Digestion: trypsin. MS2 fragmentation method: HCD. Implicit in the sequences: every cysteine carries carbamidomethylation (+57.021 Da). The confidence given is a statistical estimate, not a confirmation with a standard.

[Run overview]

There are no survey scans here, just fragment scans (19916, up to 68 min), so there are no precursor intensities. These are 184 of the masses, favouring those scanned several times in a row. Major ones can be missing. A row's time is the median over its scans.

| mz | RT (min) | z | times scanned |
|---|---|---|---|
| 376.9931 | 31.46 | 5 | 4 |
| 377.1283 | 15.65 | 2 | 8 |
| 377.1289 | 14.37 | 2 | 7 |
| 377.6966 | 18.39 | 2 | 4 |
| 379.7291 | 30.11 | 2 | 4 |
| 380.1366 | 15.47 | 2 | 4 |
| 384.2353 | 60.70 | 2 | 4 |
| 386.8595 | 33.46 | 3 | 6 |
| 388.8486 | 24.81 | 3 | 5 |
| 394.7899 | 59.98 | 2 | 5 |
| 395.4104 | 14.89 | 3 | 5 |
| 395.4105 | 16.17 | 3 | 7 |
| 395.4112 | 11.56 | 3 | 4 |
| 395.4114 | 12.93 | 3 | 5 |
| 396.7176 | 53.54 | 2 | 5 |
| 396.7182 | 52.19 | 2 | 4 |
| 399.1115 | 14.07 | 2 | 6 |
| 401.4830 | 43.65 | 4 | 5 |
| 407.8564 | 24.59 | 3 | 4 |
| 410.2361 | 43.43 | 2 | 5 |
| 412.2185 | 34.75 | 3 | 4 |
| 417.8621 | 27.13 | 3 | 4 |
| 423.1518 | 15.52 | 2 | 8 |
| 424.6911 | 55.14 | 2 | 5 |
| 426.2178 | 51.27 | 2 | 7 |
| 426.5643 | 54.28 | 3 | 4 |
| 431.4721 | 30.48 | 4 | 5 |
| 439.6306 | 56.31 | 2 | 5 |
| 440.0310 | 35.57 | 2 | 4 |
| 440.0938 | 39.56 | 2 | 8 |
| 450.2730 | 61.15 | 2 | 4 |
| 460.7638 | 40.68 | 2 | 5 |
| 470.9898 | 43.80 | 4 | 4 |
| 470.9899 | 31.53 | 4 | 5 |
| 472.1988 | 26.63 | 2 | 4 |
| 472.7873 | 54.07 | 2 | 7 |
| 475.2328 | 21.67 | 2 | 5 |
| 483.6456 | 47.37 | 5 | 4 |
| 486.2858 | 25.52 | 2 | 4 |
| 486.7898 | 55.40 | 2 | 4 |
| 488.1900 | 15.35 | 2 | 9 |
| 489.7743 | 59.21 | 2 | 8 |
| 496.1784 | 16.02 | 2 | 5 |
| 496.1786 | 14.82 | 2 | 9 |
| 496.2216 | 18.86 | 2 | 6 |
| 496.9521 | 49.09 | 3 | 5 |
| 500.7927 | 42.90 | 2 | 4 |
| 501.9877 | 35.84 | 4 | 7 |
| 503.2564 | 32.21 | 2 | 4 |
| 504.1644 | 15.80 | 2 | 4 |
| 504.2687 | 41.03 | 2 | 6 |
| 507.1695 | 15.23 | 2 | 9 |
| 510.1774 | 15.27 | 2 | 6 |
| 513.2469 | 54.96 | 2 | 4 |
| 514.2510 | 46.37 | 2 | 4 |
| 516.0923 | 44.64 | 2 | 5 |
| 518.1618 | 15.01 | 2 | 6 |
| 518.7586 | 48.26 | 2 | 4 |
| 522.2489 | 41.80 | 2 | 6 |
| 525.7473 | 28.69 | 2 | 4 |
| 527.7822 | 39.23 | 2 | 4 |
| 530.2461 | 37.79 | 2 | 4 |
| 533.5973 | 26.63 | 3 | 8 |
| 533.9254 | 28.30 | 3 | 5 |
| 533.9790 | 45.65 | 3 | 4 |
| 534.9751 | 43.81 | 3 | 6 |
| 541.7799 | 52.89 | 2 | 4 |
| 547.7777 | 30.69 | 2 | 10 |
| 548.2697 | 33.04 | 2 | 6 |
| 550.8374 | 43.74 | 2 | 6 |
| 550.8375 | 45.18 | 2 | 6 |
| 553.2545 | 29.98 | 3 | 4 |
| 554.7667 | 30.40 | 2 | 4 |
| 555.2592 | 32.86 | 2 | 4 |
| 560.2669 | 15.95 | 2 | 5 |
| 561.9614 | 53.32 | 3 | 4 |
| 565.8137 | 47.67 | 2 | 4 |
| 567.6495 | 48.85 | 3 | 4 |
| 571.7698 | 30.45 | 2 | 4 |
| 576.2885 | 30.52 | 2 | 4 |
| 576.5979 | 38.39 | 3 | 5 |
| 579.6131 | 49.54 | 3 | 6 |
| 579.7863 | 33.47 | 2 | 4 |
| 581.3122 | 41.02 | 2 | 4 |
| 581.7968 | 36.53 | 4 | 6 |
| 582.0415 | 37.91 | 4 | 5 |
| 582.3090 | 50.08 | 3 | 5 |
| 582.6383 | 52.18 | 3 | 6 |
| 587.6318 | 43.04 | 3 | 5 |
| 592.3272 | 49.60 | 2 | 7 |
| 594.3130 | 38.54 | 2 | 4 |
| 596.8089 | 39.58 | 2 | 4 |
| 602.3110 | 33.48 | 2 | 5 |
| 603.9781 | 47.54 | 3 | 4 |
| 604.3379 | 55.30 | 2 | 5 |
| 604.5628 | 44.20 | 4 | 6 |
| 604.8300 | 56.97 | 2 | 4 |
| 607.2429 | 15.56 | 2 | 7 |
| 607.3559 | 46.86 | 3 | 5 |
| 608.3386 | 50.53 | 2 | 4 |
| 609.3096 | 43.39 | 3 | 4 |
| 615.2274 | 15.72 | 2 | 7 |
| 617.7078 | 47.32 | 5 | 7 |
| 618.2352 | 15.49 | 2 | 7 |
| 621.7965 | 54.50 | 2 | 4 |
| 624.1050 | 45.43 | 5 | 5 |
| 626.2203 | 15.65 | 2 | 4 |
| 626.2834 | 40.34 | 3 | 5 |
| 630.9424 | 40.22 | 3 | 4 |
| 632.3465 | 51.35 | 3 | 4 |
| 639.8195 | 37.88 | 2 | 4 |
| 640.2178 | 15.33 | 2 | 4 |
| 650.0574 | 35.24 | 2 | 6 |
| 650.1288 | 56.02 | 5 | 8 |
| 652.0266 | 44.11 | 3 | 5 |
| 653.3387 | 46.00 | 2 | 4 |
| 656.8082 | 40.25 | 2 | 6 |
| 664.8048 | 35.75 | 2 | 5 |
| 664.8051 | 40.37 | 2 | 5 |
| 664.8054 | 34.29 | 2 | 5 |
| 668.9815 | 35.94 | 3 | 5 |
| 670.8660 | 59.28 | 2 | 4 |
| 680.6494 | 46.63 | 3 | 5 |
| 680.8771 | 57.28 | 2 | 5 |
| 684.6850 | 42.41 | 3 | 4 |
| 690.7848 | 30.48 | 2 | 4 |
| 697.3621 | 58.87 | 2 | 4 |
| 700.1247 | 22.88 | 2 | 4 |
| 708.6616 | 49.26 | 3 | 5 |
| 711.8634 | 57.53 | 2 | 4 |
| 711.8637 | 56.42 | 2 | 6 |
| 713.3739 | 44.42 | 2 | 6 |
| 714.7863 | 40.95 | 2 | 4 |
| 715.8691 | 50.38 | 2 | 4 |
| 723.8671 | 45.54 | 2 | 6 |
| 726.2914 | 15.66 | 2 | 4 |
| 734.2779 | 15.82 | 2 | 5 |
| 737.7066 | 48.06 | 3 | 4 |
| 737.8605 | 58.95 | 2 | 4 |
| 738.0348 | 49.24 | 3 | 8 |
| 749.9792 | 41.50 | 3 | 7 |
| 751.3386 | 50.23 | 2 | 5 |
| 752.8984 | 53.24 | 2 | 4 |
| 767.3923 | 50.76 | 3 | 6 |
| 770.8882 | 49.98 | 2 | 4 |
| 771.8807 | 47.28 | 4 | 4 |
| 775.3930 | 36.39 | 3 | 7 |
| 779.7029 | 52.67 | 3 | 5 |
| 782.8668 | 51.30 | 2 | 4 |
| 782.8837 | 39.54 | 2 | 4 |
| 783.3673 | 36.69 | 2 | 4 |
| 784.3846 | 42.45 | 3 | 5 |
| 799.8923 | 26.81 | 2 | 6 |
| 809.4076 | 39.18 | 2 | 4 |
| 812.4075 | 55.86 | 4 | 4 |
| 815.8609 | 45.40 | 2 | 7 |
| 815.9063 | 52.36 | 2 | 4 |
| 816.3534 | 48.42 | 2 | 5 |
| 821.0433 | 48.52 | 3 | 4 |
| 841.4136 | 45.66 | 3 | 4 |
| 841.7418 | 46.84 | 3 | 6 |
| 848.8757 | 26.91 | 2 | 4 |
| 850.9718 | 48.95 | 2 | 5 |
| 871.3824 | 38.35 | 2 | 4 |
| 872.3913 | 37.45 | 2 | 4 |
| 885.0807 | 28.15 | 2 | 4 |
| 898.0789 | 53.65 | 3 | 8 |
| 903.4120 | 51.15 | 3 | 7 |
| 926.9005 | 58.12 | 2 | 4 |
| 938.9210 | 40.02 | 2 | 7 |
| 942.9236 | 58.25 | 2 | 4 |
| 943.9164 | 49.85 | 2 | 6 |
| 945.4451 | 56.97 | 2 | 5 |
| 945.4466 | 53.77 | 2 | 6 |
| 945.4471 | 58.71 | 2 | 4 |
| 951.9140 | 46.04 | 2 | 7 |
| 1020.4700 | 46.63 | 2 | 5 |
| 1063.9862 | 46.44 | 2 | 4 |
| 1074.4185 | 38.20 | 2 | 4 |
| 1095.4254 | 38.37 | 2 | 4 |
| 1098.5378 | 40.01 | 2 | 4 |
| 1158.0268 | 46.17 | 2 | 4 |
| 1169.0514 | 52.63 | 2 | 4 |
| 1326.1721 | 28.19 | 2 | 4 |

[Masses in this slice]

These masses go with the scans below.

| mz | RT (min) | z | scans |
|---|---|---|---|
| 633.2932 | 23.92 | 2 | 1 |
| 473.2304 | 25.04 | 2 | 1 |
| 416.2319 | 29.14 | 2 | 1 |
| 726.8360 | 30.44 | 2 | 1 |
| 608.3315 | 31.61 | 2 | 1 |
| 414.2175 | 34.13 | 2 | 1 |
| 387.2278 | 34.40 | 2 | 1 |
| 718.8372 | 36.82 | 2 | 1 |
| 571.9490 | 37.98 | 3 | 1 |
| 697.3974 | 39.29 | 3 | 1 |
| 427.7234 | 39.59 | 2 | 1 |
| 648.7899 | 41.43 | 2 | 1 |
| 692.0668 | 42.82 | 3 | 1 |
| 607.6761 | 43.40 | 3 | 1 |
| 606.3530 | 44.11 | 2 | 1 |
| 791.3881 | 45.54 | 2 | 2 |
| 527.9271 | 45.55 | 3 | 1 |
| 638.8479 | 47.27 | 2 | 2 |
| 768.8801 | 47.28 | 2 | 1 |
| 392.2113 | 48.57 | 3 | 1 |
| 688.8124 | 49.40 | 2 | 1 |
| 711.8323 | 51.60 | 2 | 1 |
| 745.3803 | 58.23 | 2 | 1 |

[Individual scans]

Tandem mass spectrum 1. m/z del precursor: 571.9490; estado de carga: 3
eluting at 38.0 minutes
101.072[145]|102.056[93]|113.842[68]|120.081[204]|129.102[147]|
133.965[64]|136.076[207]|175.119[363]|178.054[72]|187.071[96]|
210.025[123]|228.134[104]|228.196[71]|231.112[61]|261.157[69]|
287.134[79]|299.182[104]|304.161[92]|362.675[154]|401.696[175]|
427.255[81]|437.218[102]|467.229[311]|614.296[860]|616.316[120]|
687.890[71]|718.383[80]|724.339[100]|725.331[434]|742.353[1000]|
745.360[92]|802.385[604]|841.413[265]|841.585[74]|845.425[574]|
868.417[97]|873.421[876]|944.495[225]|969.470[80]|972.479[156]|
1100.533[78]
Rank 1: AARPYGEGAVQFYER - secure, 99%
Assignments:
- 101.072: imm Q
- 102.056: imm E
- 120.081: imm F
- 136.076: imm Y
- 175.119: y1
- 187.071: internal GE
- 228.134: internal VQ
- 287.134: y2-NH3
- 299.182: b3
- 304.161: y2
- 362.675: y5-H2O^2
- 401.696: b8^2
- 437.218: b9^2
- 467.229: y3
- 614.296: y4
- 616.316: b6
- 724.339: y5-H2O
- 725.331: y5-NH3
- 742.353: y5
- 745.360: b7
- 802.385: b8
- 841.413: y6
- 845.425: a9
- 873.421: b9
- 944.495: a10
- 969.470: y8
- 972.479: b10
- 1100.533: b11

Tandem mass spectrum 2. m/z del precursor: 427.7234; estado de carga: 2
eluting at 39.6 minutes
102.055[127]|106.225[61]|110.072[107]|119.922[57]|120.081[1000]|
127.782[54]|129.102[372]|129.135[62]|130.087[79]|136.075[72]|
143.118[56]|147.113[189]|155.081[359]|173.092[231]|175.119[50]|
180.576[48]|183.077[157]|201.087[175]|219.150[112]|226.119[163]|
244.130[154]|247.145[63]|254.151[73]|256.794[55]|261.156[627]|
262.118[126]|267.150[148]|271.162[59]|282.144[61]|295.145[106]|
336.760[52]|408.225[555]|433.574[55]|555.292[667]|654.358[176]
Rank 1: EAVFFNK - secure, 99%
Assignments:
- 102.055: a1
- 120.081: imm F
- 129.102: y1-H2O
- 130.087: y1-NH3
- 147.113: y1
- 173.092: a2
- 183.077: b2-H2O
- 201.087: b2
- 219.150: internal VF-CO
- 244.130: y2-NH3
- 247.145: internal VF
- 261.156: y2
- 262.118: internal FN
- 267.150: internal FF-CO
- 282.144: b3-H2O
- 295.145: internal FF
- 408.225: y3
- 555.292: y4
- 654.358: y5

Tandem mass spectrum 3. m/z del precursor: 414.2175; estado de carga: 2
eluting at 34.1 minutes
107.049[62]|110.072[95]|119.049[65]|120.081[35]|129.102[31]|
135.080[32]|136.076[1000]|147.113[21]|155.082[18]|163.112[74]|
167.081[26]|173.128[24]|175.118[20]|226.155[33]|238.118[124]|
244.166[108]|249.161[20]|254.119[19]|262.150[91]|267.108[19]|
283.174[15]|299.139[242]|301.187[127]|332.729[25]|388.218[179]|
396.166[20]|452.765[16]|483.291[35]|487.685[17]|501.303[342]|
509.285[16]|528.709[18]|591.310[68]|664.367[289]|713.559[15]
Rank 1: YYLSGPK - secure, 98%
Assignments:
- 129.102: y1-H2O
- 136.076: imm Y
- 147.113: y1
- 155.082: internal GP
- 226.155: y2-H2O
- 244.166: y2
- 283.174: y3-H2O
- 299.139: a2
- 301.187: y3
- 388.218: y4
- 483.291: y5-H2O
- 501.303: y5
- 664.367: y6

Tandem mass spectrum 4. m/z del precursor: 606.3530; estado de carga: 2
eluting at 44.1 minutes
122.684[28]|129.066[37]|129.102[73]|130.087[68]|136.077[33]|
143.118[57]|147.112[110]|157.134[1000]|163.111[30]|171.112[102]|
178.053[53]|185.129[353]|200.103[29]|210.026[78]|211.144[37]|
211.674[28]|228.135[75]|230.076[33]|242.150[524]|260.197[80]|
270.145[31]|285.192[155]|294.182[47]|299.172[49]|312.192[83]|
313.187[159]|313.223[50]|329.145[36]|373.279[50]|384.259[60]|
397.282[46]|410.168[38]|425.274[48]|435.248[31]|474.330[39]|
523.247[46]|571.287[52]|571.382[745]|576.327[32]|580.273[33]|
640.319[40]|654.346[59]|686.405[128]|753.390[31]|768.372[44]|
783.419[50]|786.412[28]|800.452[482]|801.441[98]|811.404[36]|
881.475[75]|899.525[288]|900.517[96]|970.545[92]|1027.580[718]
Rank 1: ALGAVNDPTLLK - secure, 99%
Assignments:
- 129.066: internal GA
- 129.102: y1-H2O
- 130.087: y1-NH3
- 143.118: internal LG-CO
- 147.112: y1
- 157.134: a2
- 171.112: internal LG
- 185.129: b2
- 228.135: internal GAV
- 230.076: internal ND
- 242.150: b3
- 260.197: y2
- 285.192: a4
- 294.182: internal PTL-H2O
- 312.192: internal PTL
- 313.187: b4
- 329.145: internal VND
- 373.279: y3
- 425.274: internal PTLL
- 474.330: y4
- 571.382: y5
- 686.405: y6
- 783.419: y7-NH3
- 800.452: y7
- 899.525: y8
- 1027.580: y10

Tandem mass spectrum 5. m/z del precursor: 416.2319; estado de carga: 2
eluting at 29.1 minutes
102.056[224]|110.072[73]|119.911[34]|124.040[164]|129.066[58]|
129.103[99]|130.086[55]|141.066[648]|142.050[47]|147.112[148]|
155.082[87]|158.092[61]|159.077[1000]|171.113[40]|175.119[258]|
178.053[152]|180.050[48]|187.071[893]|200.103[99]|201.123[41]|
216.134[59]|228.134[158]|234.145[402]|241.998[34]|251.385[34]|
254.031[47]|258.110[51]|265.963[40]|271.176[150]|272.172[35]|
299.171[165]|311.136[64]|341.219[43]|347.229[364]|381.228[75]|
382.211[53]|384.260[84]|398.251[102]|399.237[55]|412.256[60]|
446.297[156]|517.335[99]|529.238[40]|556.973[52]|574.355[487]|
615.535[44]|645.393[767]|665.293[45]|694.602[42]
Rank 1: GEAGAVLSK - secure, 99%
Assignments:
- 102.056: imm E
- 129.066: internal AG
- 129.103: y1-H2O
- 130.086: y1-NH3
- 147.112: y1
- 159.077: a2
- 171.113: internal AV
- 187.071: b2
- 200.103: internal AGA
- 201.123: internal LS
- 216.134: y2-H2O
- 228.134: internal GAV
- 234.145: y2
- 258.110: b3
- 299.171: internal AGAV
- 341.219: internal GAVL
- 347.229: y3
- 446.297: y4
- 517.335: y5
- 574.355: y6
- 645.393: y7

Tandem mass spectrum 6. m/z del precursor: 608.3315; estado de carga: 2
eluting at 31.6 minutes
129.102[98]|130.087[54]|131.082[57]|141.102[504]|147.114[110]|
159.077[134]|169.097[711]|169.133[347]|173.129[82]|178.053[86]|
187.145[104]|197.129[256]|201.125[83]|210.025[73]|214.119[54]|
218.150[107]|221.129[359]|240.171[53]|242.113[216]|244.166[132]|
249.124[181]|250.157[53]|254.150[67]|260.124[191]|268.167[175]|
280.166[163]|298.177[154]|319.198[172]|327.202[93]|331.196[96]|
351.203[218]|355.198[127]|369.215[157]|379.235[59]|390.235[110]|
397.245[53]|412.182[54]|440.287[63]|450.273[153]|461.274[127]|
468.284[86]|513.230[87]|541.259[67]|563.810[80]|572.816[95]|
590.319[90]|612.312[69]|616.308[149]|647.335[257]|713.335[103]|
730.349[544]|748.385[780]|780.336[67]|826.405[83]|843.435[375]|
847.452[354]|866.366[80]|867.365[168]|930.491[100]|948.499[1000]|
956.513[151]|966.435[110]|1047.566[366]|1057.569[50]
Rank 1: APVTVTGEAATAK - secure, 99%
Assignments:
- 129.102: y1-H2O
- 130.087: y1-NH3
- 131.082: internal TG-CO
- 141.102: a2
- 147.114: y1
- 159.077: internal TG
- 169.097: b2
- 169.133: internal PV-CO
- 197.129: internal PV
- 201.125: y2-NH3
- 218.150: y2
- 240.171: a3
- 250.157: b3-H2O
- 268.167: b3
- 280.166: internal PVT-H2O
- 298.177: internal PVT
- 319.198: y3
- 351.203: b4-H2O
- 369.215: b4
- 390.235: y4
- 397.245: internal PVTV
- 440.287: a5
- 450.273: b5-H2O
- 461.274: y5
- 468.284: b5
- 563.810: y12-H2O^2
- 572.816: y12^2
- 590.319: y6
- 647.335: y7
- 748.385: y8
- 847.452: y9
- 930.491: y10-H2O
- 948.499: y10
- 1047.566: y11

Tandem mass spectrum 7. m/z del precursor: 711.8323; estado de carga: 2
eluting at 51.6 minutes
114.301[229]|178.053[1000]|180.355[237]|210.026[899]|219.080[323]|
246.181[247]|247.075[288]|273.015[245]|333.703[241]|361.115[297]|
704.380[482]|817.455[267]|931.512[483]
Rank 1: DMNMNITLEDVK - secure, 99%
Assignments:
- 219.080: a2
- 246.181: y2
- 247.075: b2
- 361.115: b3
- 704.380: y6
- 817.455: y7
- 931.512: y8

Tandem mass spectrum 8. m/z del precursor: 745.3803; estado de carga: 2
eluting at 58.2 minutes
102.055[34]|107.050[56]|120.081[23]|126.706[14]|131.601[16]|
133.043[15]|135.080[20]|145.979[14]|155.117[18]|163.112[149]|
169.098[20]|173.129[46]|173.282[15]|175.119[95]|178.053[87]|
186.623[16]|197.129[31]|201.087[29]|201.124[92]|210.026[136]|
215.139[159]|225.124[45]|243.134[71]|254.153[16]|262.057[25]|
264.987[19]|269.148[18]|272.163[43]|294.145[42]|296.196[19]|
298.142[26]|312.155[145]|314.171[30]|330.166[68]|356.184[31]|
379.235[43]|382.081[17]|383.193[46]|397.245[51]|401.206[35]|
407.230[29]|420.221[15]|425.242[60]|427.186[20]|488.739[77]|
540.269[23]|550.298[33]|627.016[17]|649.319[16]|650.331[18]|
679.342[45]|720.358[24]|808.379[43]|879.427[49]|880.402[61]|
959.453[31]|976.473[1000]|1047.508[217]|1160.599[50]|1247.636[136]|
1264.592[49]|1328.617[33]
Rank 1: ELSLAPAEELFDR - secure, 99%
Assignments:
- 102.055: a1
- 120.081: imm F
- 169.098: internal AP
- 173.129: internal LS-CO
- 175.119: y1
- 201.087: internal AE
- 201.124: internal LS
- 215.139: a2
- 225.124: b2-H2O
- 243.134: b2
- 254.153: internal SLA-H2O
- 272.163: internal SLA
- 298.142: internal PAE
- 312.155: b3-H2O
- 330.166: b3
- 425.242: b4-H2O
- 427.186: internal PAEE
- 488.739: y8^2
- 540.269: internal PAEEL
- 550.298: y4
- 679.342: y5
- 808.379: y6
- 879.427: y7
- 959.453: y8-NH3
- 976.473: y8
- 1047.508: y9
- 1160.599: y10
- 1247.636: y11

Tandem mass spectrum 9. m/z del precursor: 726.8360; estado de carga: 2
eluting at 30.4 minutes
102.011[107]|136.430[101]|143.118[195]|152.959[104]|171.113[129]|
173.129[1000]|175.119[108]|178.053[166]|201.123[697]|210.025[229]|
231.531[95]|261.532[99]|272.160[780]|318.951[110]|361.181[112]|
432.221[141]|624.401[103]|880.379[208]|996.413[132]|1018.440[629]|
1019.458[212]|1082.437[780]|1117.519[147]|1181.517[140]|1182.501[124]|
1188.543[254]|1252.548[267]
Rank 1: TVAVSDEM[Oxidation]TAAGER - probable, 95%
Assignments:
- 143.118: internal VA-CO
- 171.113: internal VA
- 173.129: a2
- 175.119: y1
- 201.123: b2
- 272.160: b3
- 361.181: y3
- 432.221: y4
- 880.379: y8
- 1018.440: y10-CH4SO
- 1082.437: y10
- 1117.519: y11-CH4SO
- 1181.517: y11
- 1188.543: y12-CH4SO
- 1252.548: y12

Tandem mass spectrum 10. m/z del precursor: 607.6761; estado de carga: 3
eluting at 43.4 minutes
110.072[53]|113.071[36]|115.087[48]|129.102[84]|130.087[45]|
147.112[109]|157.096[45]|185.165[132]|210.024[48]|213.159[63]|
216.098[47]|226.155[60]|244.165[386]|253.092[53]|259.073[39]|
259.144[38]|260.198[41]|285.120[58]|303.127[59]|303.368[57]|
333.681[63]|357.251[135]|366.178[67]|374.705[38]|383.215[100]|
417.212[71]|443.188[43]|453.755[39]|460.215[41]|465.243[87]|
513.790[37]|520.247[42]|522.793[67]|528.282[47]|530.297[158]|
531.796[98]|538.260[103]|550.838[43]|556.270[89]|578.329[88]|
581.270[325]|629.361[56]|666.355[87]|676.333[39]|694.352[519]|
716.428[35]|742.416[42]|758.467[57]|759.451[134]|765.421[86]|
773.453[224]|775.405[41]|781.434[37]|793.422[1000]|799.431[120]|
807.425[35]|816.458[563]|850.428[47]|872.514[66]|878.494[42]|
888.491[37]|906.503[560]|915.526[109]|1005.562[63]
Rank 1: SQIHDIVLVGGSTR[Deamidated]IPK - probable, 90%
Assignments:
- 110.072: imm H
- 129.102: y1-H2O
- 130.087: y1-NH3
- 147.112: y1
- 157.096: internal VG
- 185.165: internal IV-CO
- 213.159: internal IV
- 216.098: b2
- 226.155: y2-H2O
- 244.165: y2
- 253.092: internal HD
- 303.127: internal GGST
- 357.251: y3
- 366.178: internal IHD
- 453.755: b8^2
- 465.243: internal HDIV
- 522.793: b10-H2O^2
- 531.796: b10^2
- 581.270: b5
- 666.355: a6
- 676.333: b6-H2O
- 694.352: b6
- 742.416: y7-NH3
- 765.421: a7
- 775.405: b7-H2O
- 793.422: b7
- 799.431: y8-NH3
- 816.458: y8
- 888.491: b8-H2O
- 906.503: b8
- 915.526: y9
- 1005.562: b9

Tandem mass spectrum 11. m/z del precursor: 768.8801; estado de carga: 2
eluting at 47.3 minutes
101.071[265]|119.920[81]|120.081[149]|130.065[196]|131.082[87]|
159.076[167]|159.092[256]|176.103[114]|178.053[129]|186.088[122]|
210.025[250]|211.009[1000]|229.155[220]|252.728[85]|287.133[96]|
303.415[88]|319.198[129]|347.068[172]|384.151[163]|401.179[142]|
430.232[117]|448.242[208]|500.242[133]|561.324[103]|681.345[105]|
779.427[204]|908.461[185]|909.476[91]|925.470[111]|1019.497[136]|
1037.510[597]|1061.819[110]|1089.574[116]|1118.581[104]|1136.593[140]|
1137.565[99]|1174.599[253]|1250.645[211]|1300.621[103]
Rank 1: TGQNVEEAFLETAK - secure, 99%
Assignments:
- 101.071: imm Q
- 120.081: imm F
- 131.082: a2
- 159.076: b2
- 186.088: internal GQ
- 287.133: b3
- 319.198: y3
- 384.151: b4-NH3
- 401.179: b4
- 430.232: y4-H2O
- 448.242: y4
- 500.242: b5
- 561.324: y5
- 681.345: y12-NH3^2
- 779.427: y7
- 908.461: y8
- 1019.497: y9-H2O
- 1037.510: y9
- 1118.581: y10-H2O
- 1136.593: y10
- 1250.645: y11

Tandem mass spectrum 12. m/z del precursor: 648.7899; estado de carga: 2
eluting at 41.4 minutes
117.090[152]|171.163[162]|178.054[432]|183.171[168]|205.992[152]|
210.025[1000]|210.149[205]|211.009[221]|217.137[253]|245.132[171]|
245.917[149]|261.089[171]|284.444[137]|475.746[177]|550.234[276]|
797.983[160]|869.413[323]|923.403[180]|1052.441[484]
Rank 1: IMEMELSCQR - probable, 90%
Assignments:
- 217.137: a2
- 245.132: b2
- 550.234: y4
- 923.403: y7
- 1052.441: y8

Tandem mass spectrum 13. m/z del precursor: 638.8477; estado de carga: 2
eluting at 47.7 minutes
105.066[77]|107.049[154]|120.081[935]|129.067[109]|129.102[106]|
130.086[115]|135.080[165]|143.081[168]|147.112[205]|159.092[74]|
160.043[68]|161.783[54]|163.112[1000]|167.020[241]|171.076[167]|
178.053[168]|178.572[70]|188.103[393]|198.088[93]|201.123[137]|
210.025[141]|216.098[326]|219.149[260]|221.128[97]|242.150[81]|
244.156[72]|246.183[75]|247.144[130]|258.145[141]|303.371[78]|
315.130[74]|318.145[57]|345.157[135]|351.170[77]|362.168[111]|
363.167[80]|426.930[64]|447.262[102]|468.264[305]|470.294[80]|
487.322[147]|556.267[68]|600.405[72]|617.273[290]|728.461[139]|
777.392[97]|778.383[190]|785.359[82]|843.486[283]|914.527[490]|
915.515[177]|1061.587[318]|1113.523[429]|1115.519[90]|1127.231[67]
Rank 1: NTFADQIQLVK - secure, 99%
Assignments:
- 120.081: imm F
- 129.102: y1-H2O
- 130.086: y1-NH3
- 147.112: y1
- 188.103: a2
- 198.088: b2-H2O
- 216.098: b2
- 246.183: y2
- 315.130: internal ADQ
- 345.157: b3-H2O
- 363.167: b3
- 470.294: y4-NH3
- 487.322: y4
- 600.405: y5
- 728.461: y6
- 843.486: y7
- 914.527: y8
- 1061.587: y9

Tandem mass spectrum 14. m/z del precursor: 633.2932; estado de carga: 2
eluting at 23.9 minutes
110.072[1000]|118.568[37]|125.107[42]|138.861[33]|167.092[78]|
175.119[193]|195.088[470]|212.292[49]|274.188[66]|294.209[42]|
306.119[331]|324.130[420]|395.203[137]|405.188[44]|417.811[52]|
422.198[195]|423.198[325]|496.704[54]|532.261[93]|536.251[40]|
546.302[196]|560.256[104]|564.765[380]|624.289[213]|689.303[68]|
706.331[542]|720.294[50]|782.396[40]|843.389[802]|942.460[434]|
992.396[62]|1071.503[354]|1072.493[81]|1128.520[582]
Rank 1: HGEVHCGTNVR - secure, 99%
Assignments:
- 110.072: imm H
- 167.092: a2
- 175.119: y1
- 195.088: b2
- 274.188: y2
- 306.119: b3-H2O
- 324.130: b3
- 395.203: a4
- 405.188: b4-H2O
- 422.198: y7^2
- 423.198: b4
- 496.704: b9^2
- 532.261: a5
- 536.251: y9^2
- 546.302: y5
- 560.256: b5
- 564.765: y10^2
- 624.289: parent-H2O^2
- 689.303: y6-NH3
- 706.331: y6
- 720.294: b6
- 843.389: y7
- 942.460: y8
- 992.396: b9
- 1071.503: y9
- 1128.520: y10

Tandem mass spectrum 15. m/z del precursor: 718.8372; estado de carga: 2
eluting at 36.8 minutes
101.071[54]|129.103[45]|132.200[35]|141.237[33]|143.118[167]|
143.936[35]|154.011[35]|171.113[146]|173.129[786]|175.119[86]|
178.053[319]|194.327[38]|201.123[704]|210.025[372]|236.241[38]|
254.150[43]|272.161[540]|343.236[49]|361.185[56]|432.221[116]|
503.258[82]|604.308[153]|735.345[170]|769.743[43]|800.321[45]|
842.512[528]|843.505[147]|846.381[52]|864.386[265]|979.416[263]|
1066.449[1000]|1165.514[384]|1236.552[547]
Relative to scan 9, this peptide measures about 16.00 Da lighter. The peaks in common include scan 9's b2, b3, y1, y3 and y4. Moved by the same mass: that scan's y8 to 864.386, y10 to 1066.449, y11 to 1165.514, y12 to 1236.552.
Rank 1: TVAVSDEMTAAGER - secure, 99%
Assignments:
- 143.118: internal VA-CO
- 171.113: internal VA
- 173.129: a2
- 175.119: y1
- 201.123: b2
- 254.150: b3-H2O
- 272.161: b3
- 361.185: y3
- 432.221: y4
- 503.258: y5
- 604.308: y6
- 735.345: y7
- 846.381: y8-H2O
- 864.386: y8
- 979.416: y9
- 1066.449: y10
- 1165.514: y11
- 1236.552: y12

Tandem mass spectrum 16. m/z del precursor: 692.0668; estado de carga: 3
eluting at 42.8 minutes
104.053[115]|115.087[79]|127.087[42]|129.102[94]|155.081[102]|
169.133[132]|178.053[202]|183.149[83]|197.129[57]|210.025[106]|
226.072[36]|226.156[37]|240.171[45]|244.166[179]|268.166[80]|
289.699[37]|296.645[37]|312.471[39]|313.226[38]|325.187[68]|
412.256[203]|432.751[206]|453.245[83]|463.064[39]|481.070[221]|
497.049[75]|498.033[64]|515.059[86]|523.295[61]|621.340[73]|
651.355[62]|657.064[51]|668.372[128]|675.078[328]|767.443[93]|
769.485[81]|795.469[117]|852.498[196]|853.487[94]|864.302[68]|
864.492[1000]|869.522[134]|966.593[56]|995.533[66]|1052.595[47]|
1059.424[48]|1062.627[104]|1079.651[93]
Rank 1: KLATQ[Deamidated]LRGPLMPVQQPAPK - probable, 90%
Assignments:
- 104.053: imm M
- 127.087: internal GP-CO
- 129.102: y1-H2O
- 155.081: internal GP
- 169.133: internal PV-CO
- 197.129: internal PV
- 226.156: y2-H2O
- 244.166: y2
- 268.166: internal GPL
- 313.226: b3
- 325.187: internal PVQ
- 412.256: y4
- 432.751: y8^2
- 453.245: internal PVQQ
- 523.295: y5-NH3
- 621.340: internal PVQQPA
- 651.355: y6-NH3
- 668.372: y6
- 767.443: y7
- 795.469: b7-NH3
- 852.498: b8-NH3
- 864.492: y8
- 869.522: b8
- 995.533: y9
- 1062.627: b10-NH3
- 1079.651: b10

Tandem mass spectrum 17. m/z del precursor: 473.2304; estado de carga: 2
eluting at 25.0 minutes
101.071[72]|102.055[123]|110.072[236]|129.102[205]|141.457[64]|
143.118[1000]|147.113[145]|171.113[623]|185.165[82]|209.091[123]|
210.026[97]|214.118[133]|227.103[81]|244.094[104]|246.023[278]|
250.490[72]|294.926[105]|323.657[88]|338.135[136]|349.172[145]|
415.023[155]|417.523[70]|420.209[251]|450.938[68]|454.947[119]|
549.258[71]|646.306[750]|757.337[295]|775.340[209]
Rank 1: AVEPEASDK - secure, 99%
Assignments:
- 102.055: imm E
- 129.102: y1-H2O
- 143.118: a2
- 147.113: y1
- 171.113: b2
- 209.091: internal EP-H2O
- 227.103: internal EP
- 323.657: y6^2
- 349.172: y3
- 420.209: y4
- 549.258: y5
- 646.306: y6
- 757.337: y7-H2O

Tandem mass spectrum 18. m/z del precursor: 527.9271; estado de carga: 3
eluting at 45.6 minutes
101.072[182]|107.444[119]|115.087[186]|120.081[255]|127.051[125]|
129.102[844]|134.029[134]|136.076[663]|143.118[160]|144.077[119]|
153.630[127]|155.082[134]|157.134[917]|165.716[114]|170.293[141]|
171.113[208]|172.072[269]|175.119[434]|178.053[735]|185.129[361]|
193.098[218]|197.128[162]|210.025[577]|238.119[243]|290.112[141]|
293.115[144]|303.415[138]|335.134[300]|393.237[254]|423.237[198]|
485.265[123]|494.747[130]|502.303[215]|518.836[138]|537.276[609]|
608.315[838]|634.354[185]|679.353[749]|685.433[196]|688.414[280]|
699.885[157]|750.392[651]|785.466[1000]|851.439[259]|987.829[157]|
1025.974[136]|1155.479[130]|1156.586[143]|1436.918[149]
Rank 1: NGYELGPTAAANFTR - secure, 99%
Assignments:
- 120.081: imm F
- 136.076: imm Y
- 144.077: a2
- 172.072: b2
- 175.119: y1
- 335.134: b3
- 423.237: y3
- 494.747: y10-NH3^2
- 537.276: y4
- 608.315: y5
- 679.353: y6
- 750.392: y7
- 851.439: y8

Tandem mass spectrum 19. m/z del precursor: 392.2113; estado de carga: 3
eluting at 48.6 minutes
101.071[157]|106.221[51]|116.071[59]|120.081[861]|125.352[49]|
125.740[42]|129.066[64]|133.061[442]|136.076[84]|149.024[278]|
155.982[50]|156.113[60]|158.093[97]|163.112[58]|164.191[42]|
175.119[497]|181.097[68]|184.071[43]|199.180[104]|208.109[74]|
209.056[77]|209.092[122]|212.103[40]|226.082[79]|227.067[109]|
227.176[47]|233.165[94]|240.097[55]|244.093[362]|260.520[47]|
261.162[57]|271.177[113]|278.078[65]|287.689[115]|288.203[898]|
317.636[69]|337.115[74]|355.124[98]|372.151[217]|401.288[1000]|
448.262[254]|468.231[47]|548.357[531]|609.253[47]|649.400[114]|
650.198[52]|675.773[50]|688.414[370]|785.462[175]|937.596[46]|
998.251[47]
Rank 1: DQQPGTFLLR - secure, 99%
Assignments:
- 101.071: imm Q
- 120.081: imm F
- 158.093: y1-NH3
- 175.119: y1
- 199.180: internal LL-CO
- 226.082: b2-H2O
- 227.067: b2-NH3
- 227.176: internal LL
- 244.093: b2
- 271.177: y2-NH3
- 288.203: y2
- 355.124: b3-NH3
- 372.151: b3
- 401.288: y3
- 548.357: y4
- 649.400: y5
- 688.414: y6-H2O
- 785.462: y7-H2O

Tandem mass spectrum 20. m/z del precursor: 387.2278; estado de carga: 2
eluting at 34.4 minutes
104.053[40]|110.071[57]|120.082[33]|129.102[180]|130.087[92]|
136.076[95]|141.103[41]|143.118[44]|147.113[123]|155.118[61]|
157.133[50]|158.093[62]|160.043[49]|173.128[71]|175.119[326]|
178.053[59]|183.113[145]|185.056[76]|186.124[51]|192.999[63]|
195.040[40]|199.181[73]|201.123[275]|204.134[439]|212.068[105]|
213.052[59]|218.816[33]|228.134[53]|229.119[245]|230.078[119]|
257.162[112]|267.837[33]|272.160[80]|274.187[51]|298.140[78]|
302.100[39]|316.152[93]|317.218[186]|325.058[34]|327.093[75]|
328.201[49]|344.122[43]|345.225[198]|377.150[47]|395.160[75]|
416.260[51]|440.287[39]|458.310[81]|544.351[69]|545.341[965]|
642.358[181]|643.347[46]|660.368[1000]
Rank 1: IDSLAVR - probable, 95%
Assignments:
- 158.093: y1-NH3
- 175.119: y1
- 201.123: a2
- 229.119: b2
- 257.162: y2-NH3
- 272.160: internal SLA
- 274.187: y2
- 298.140: b3-H2O
- 316.152: b3
- 328.201: y3-NH3
- 345.225: y3
- 458.310: y4
- 545.341: y5
- 642.358: y6-H2O
- 643.347: y6-NH3
- 660.368: y6

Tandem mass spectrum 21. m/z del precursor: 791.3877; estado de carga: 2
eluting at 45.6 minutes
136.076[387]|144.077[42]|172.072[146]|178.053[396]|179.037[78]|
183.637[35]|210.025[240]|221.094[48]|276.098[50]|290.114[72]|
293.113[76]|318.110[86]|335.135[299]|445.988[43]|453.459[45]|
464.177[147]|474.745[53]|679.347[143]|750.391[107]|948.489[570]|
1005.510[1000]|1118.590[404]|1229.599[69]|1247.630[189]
Same neutral mass as scan 18, at another charge and at about the same time. Recurring here: that scan's b2, b3, y6 and y7.
Rank 1: NGYELGPTAAANFTR - secure, 99%
Assignments:
- 136.076: imm Y
- 144.077: a2
- 172.072: b2
- 221.094: internal GY
- 293.113: internal YE
- 318.110: b3-NH3
- 335.135: b3
- 464.177: b4
- 474.745: y9^2
- 679.347: y6
- 750.391: y7
- 948.489: y9
- 1005.510: y10
- 1118.590: y11
- 1247.630: y12

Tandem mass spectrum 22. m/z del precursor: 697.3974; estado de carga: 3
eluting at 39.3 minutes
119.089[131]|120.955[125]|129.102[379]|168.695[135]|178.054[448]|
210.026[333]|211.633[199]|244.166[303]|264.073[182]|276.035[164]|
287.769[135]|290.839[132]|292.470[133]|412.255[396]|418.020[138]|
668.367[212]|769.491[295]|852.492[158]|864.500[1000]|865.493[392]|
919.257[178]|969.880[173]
Against scan 16, the neutral mass is about 15.99 Da heavier. The peaks in common include scan 16's y2, y4, y6 and y8.
Rank 1: KLATQ[Deamidated]LRGPLM[Oxidation]PVQQPAPK - uncertain, 50%
Assignments:
- 129.102: y1-H2O
- 244.166: y2
- 412.255: y4
- 668.367: y6
- 852.492: b8-NH3
- 864.500: y8

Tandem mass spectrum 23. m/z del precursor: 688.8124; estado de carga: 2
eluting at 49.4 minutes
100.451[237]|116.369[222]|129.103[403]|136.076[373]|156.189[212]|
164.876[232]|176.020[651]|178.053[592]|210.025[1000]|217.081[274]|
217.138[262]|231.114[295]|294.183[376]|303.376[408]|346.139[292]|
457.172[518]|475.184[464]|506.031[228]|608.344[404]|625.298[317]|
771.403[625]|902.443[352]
Rank 1: [Gln->pyro-Glu]-QFSEMYADKFK - secure, 99%
Assignments:
- 129.103: y1-H2O
- 136.076: imm Y
- 217.081: internal SE
- 231.114: a2
- 294.183: y2
- 346.139: b3
- 457.172: b4-H2O
- 475.184: b4
- 608.344: y5
- 771.403: y6
- 902.443: y7

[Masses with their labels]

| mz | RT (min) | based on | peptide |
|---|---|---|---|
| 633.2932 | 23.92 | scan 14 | HGEVHCGTNVR |
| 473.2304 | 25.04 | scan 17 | AVEPEASDK |
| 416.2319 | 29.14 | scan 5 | GEAGAVLSK |
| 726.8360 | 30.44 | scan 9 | TVAVSDEM[Oxidation]TAAGER |
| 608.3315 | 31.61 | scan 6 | APVTVTGEAATAK |
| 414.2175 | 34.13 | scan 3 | YYLSGPK |
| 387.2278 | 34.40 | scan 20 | IDSLAVR |
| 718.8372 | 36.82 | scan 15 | TVAVSDEMTAAGER |
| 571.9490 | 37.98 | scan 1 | AARPYGEGAVQFYER |
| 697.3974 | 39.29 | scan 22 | KLATQ[Deamidated]LRGPLM[Oxidation]PVQQPAPK (uncertain) |
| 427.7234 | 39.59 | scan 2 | EAVFFNK |
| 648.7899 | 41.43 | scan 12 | IMEMELSCQR |
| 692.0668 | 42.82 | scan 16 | KLATQ[Deamidated]LRGPLMPVQQPAPK |
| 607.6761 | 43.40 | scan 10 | SQIHDIVLVGGSTR[Deamidated]IPK |
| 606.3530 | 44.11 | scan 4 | ALGAVNDPTLLK |
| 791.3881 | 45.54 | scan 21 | NGYELGPTAAANFTR |
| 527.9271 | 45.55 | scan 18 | NGYELGPTAAANFTR |
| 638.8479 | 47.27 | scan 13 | NTFADQIQLVK |
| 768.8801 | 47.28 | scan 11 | TGQNVEEAFLETAK |
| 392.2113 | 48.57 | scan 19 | DQQPGTFLLR |
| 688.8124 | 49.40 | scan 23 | [Gln->pyro-Glu]-QFSEMYADKFK |
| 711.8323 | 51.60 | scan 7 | DMNMNITLEDVK |
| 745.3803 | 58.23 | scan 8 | ELSLAPAEELFDR |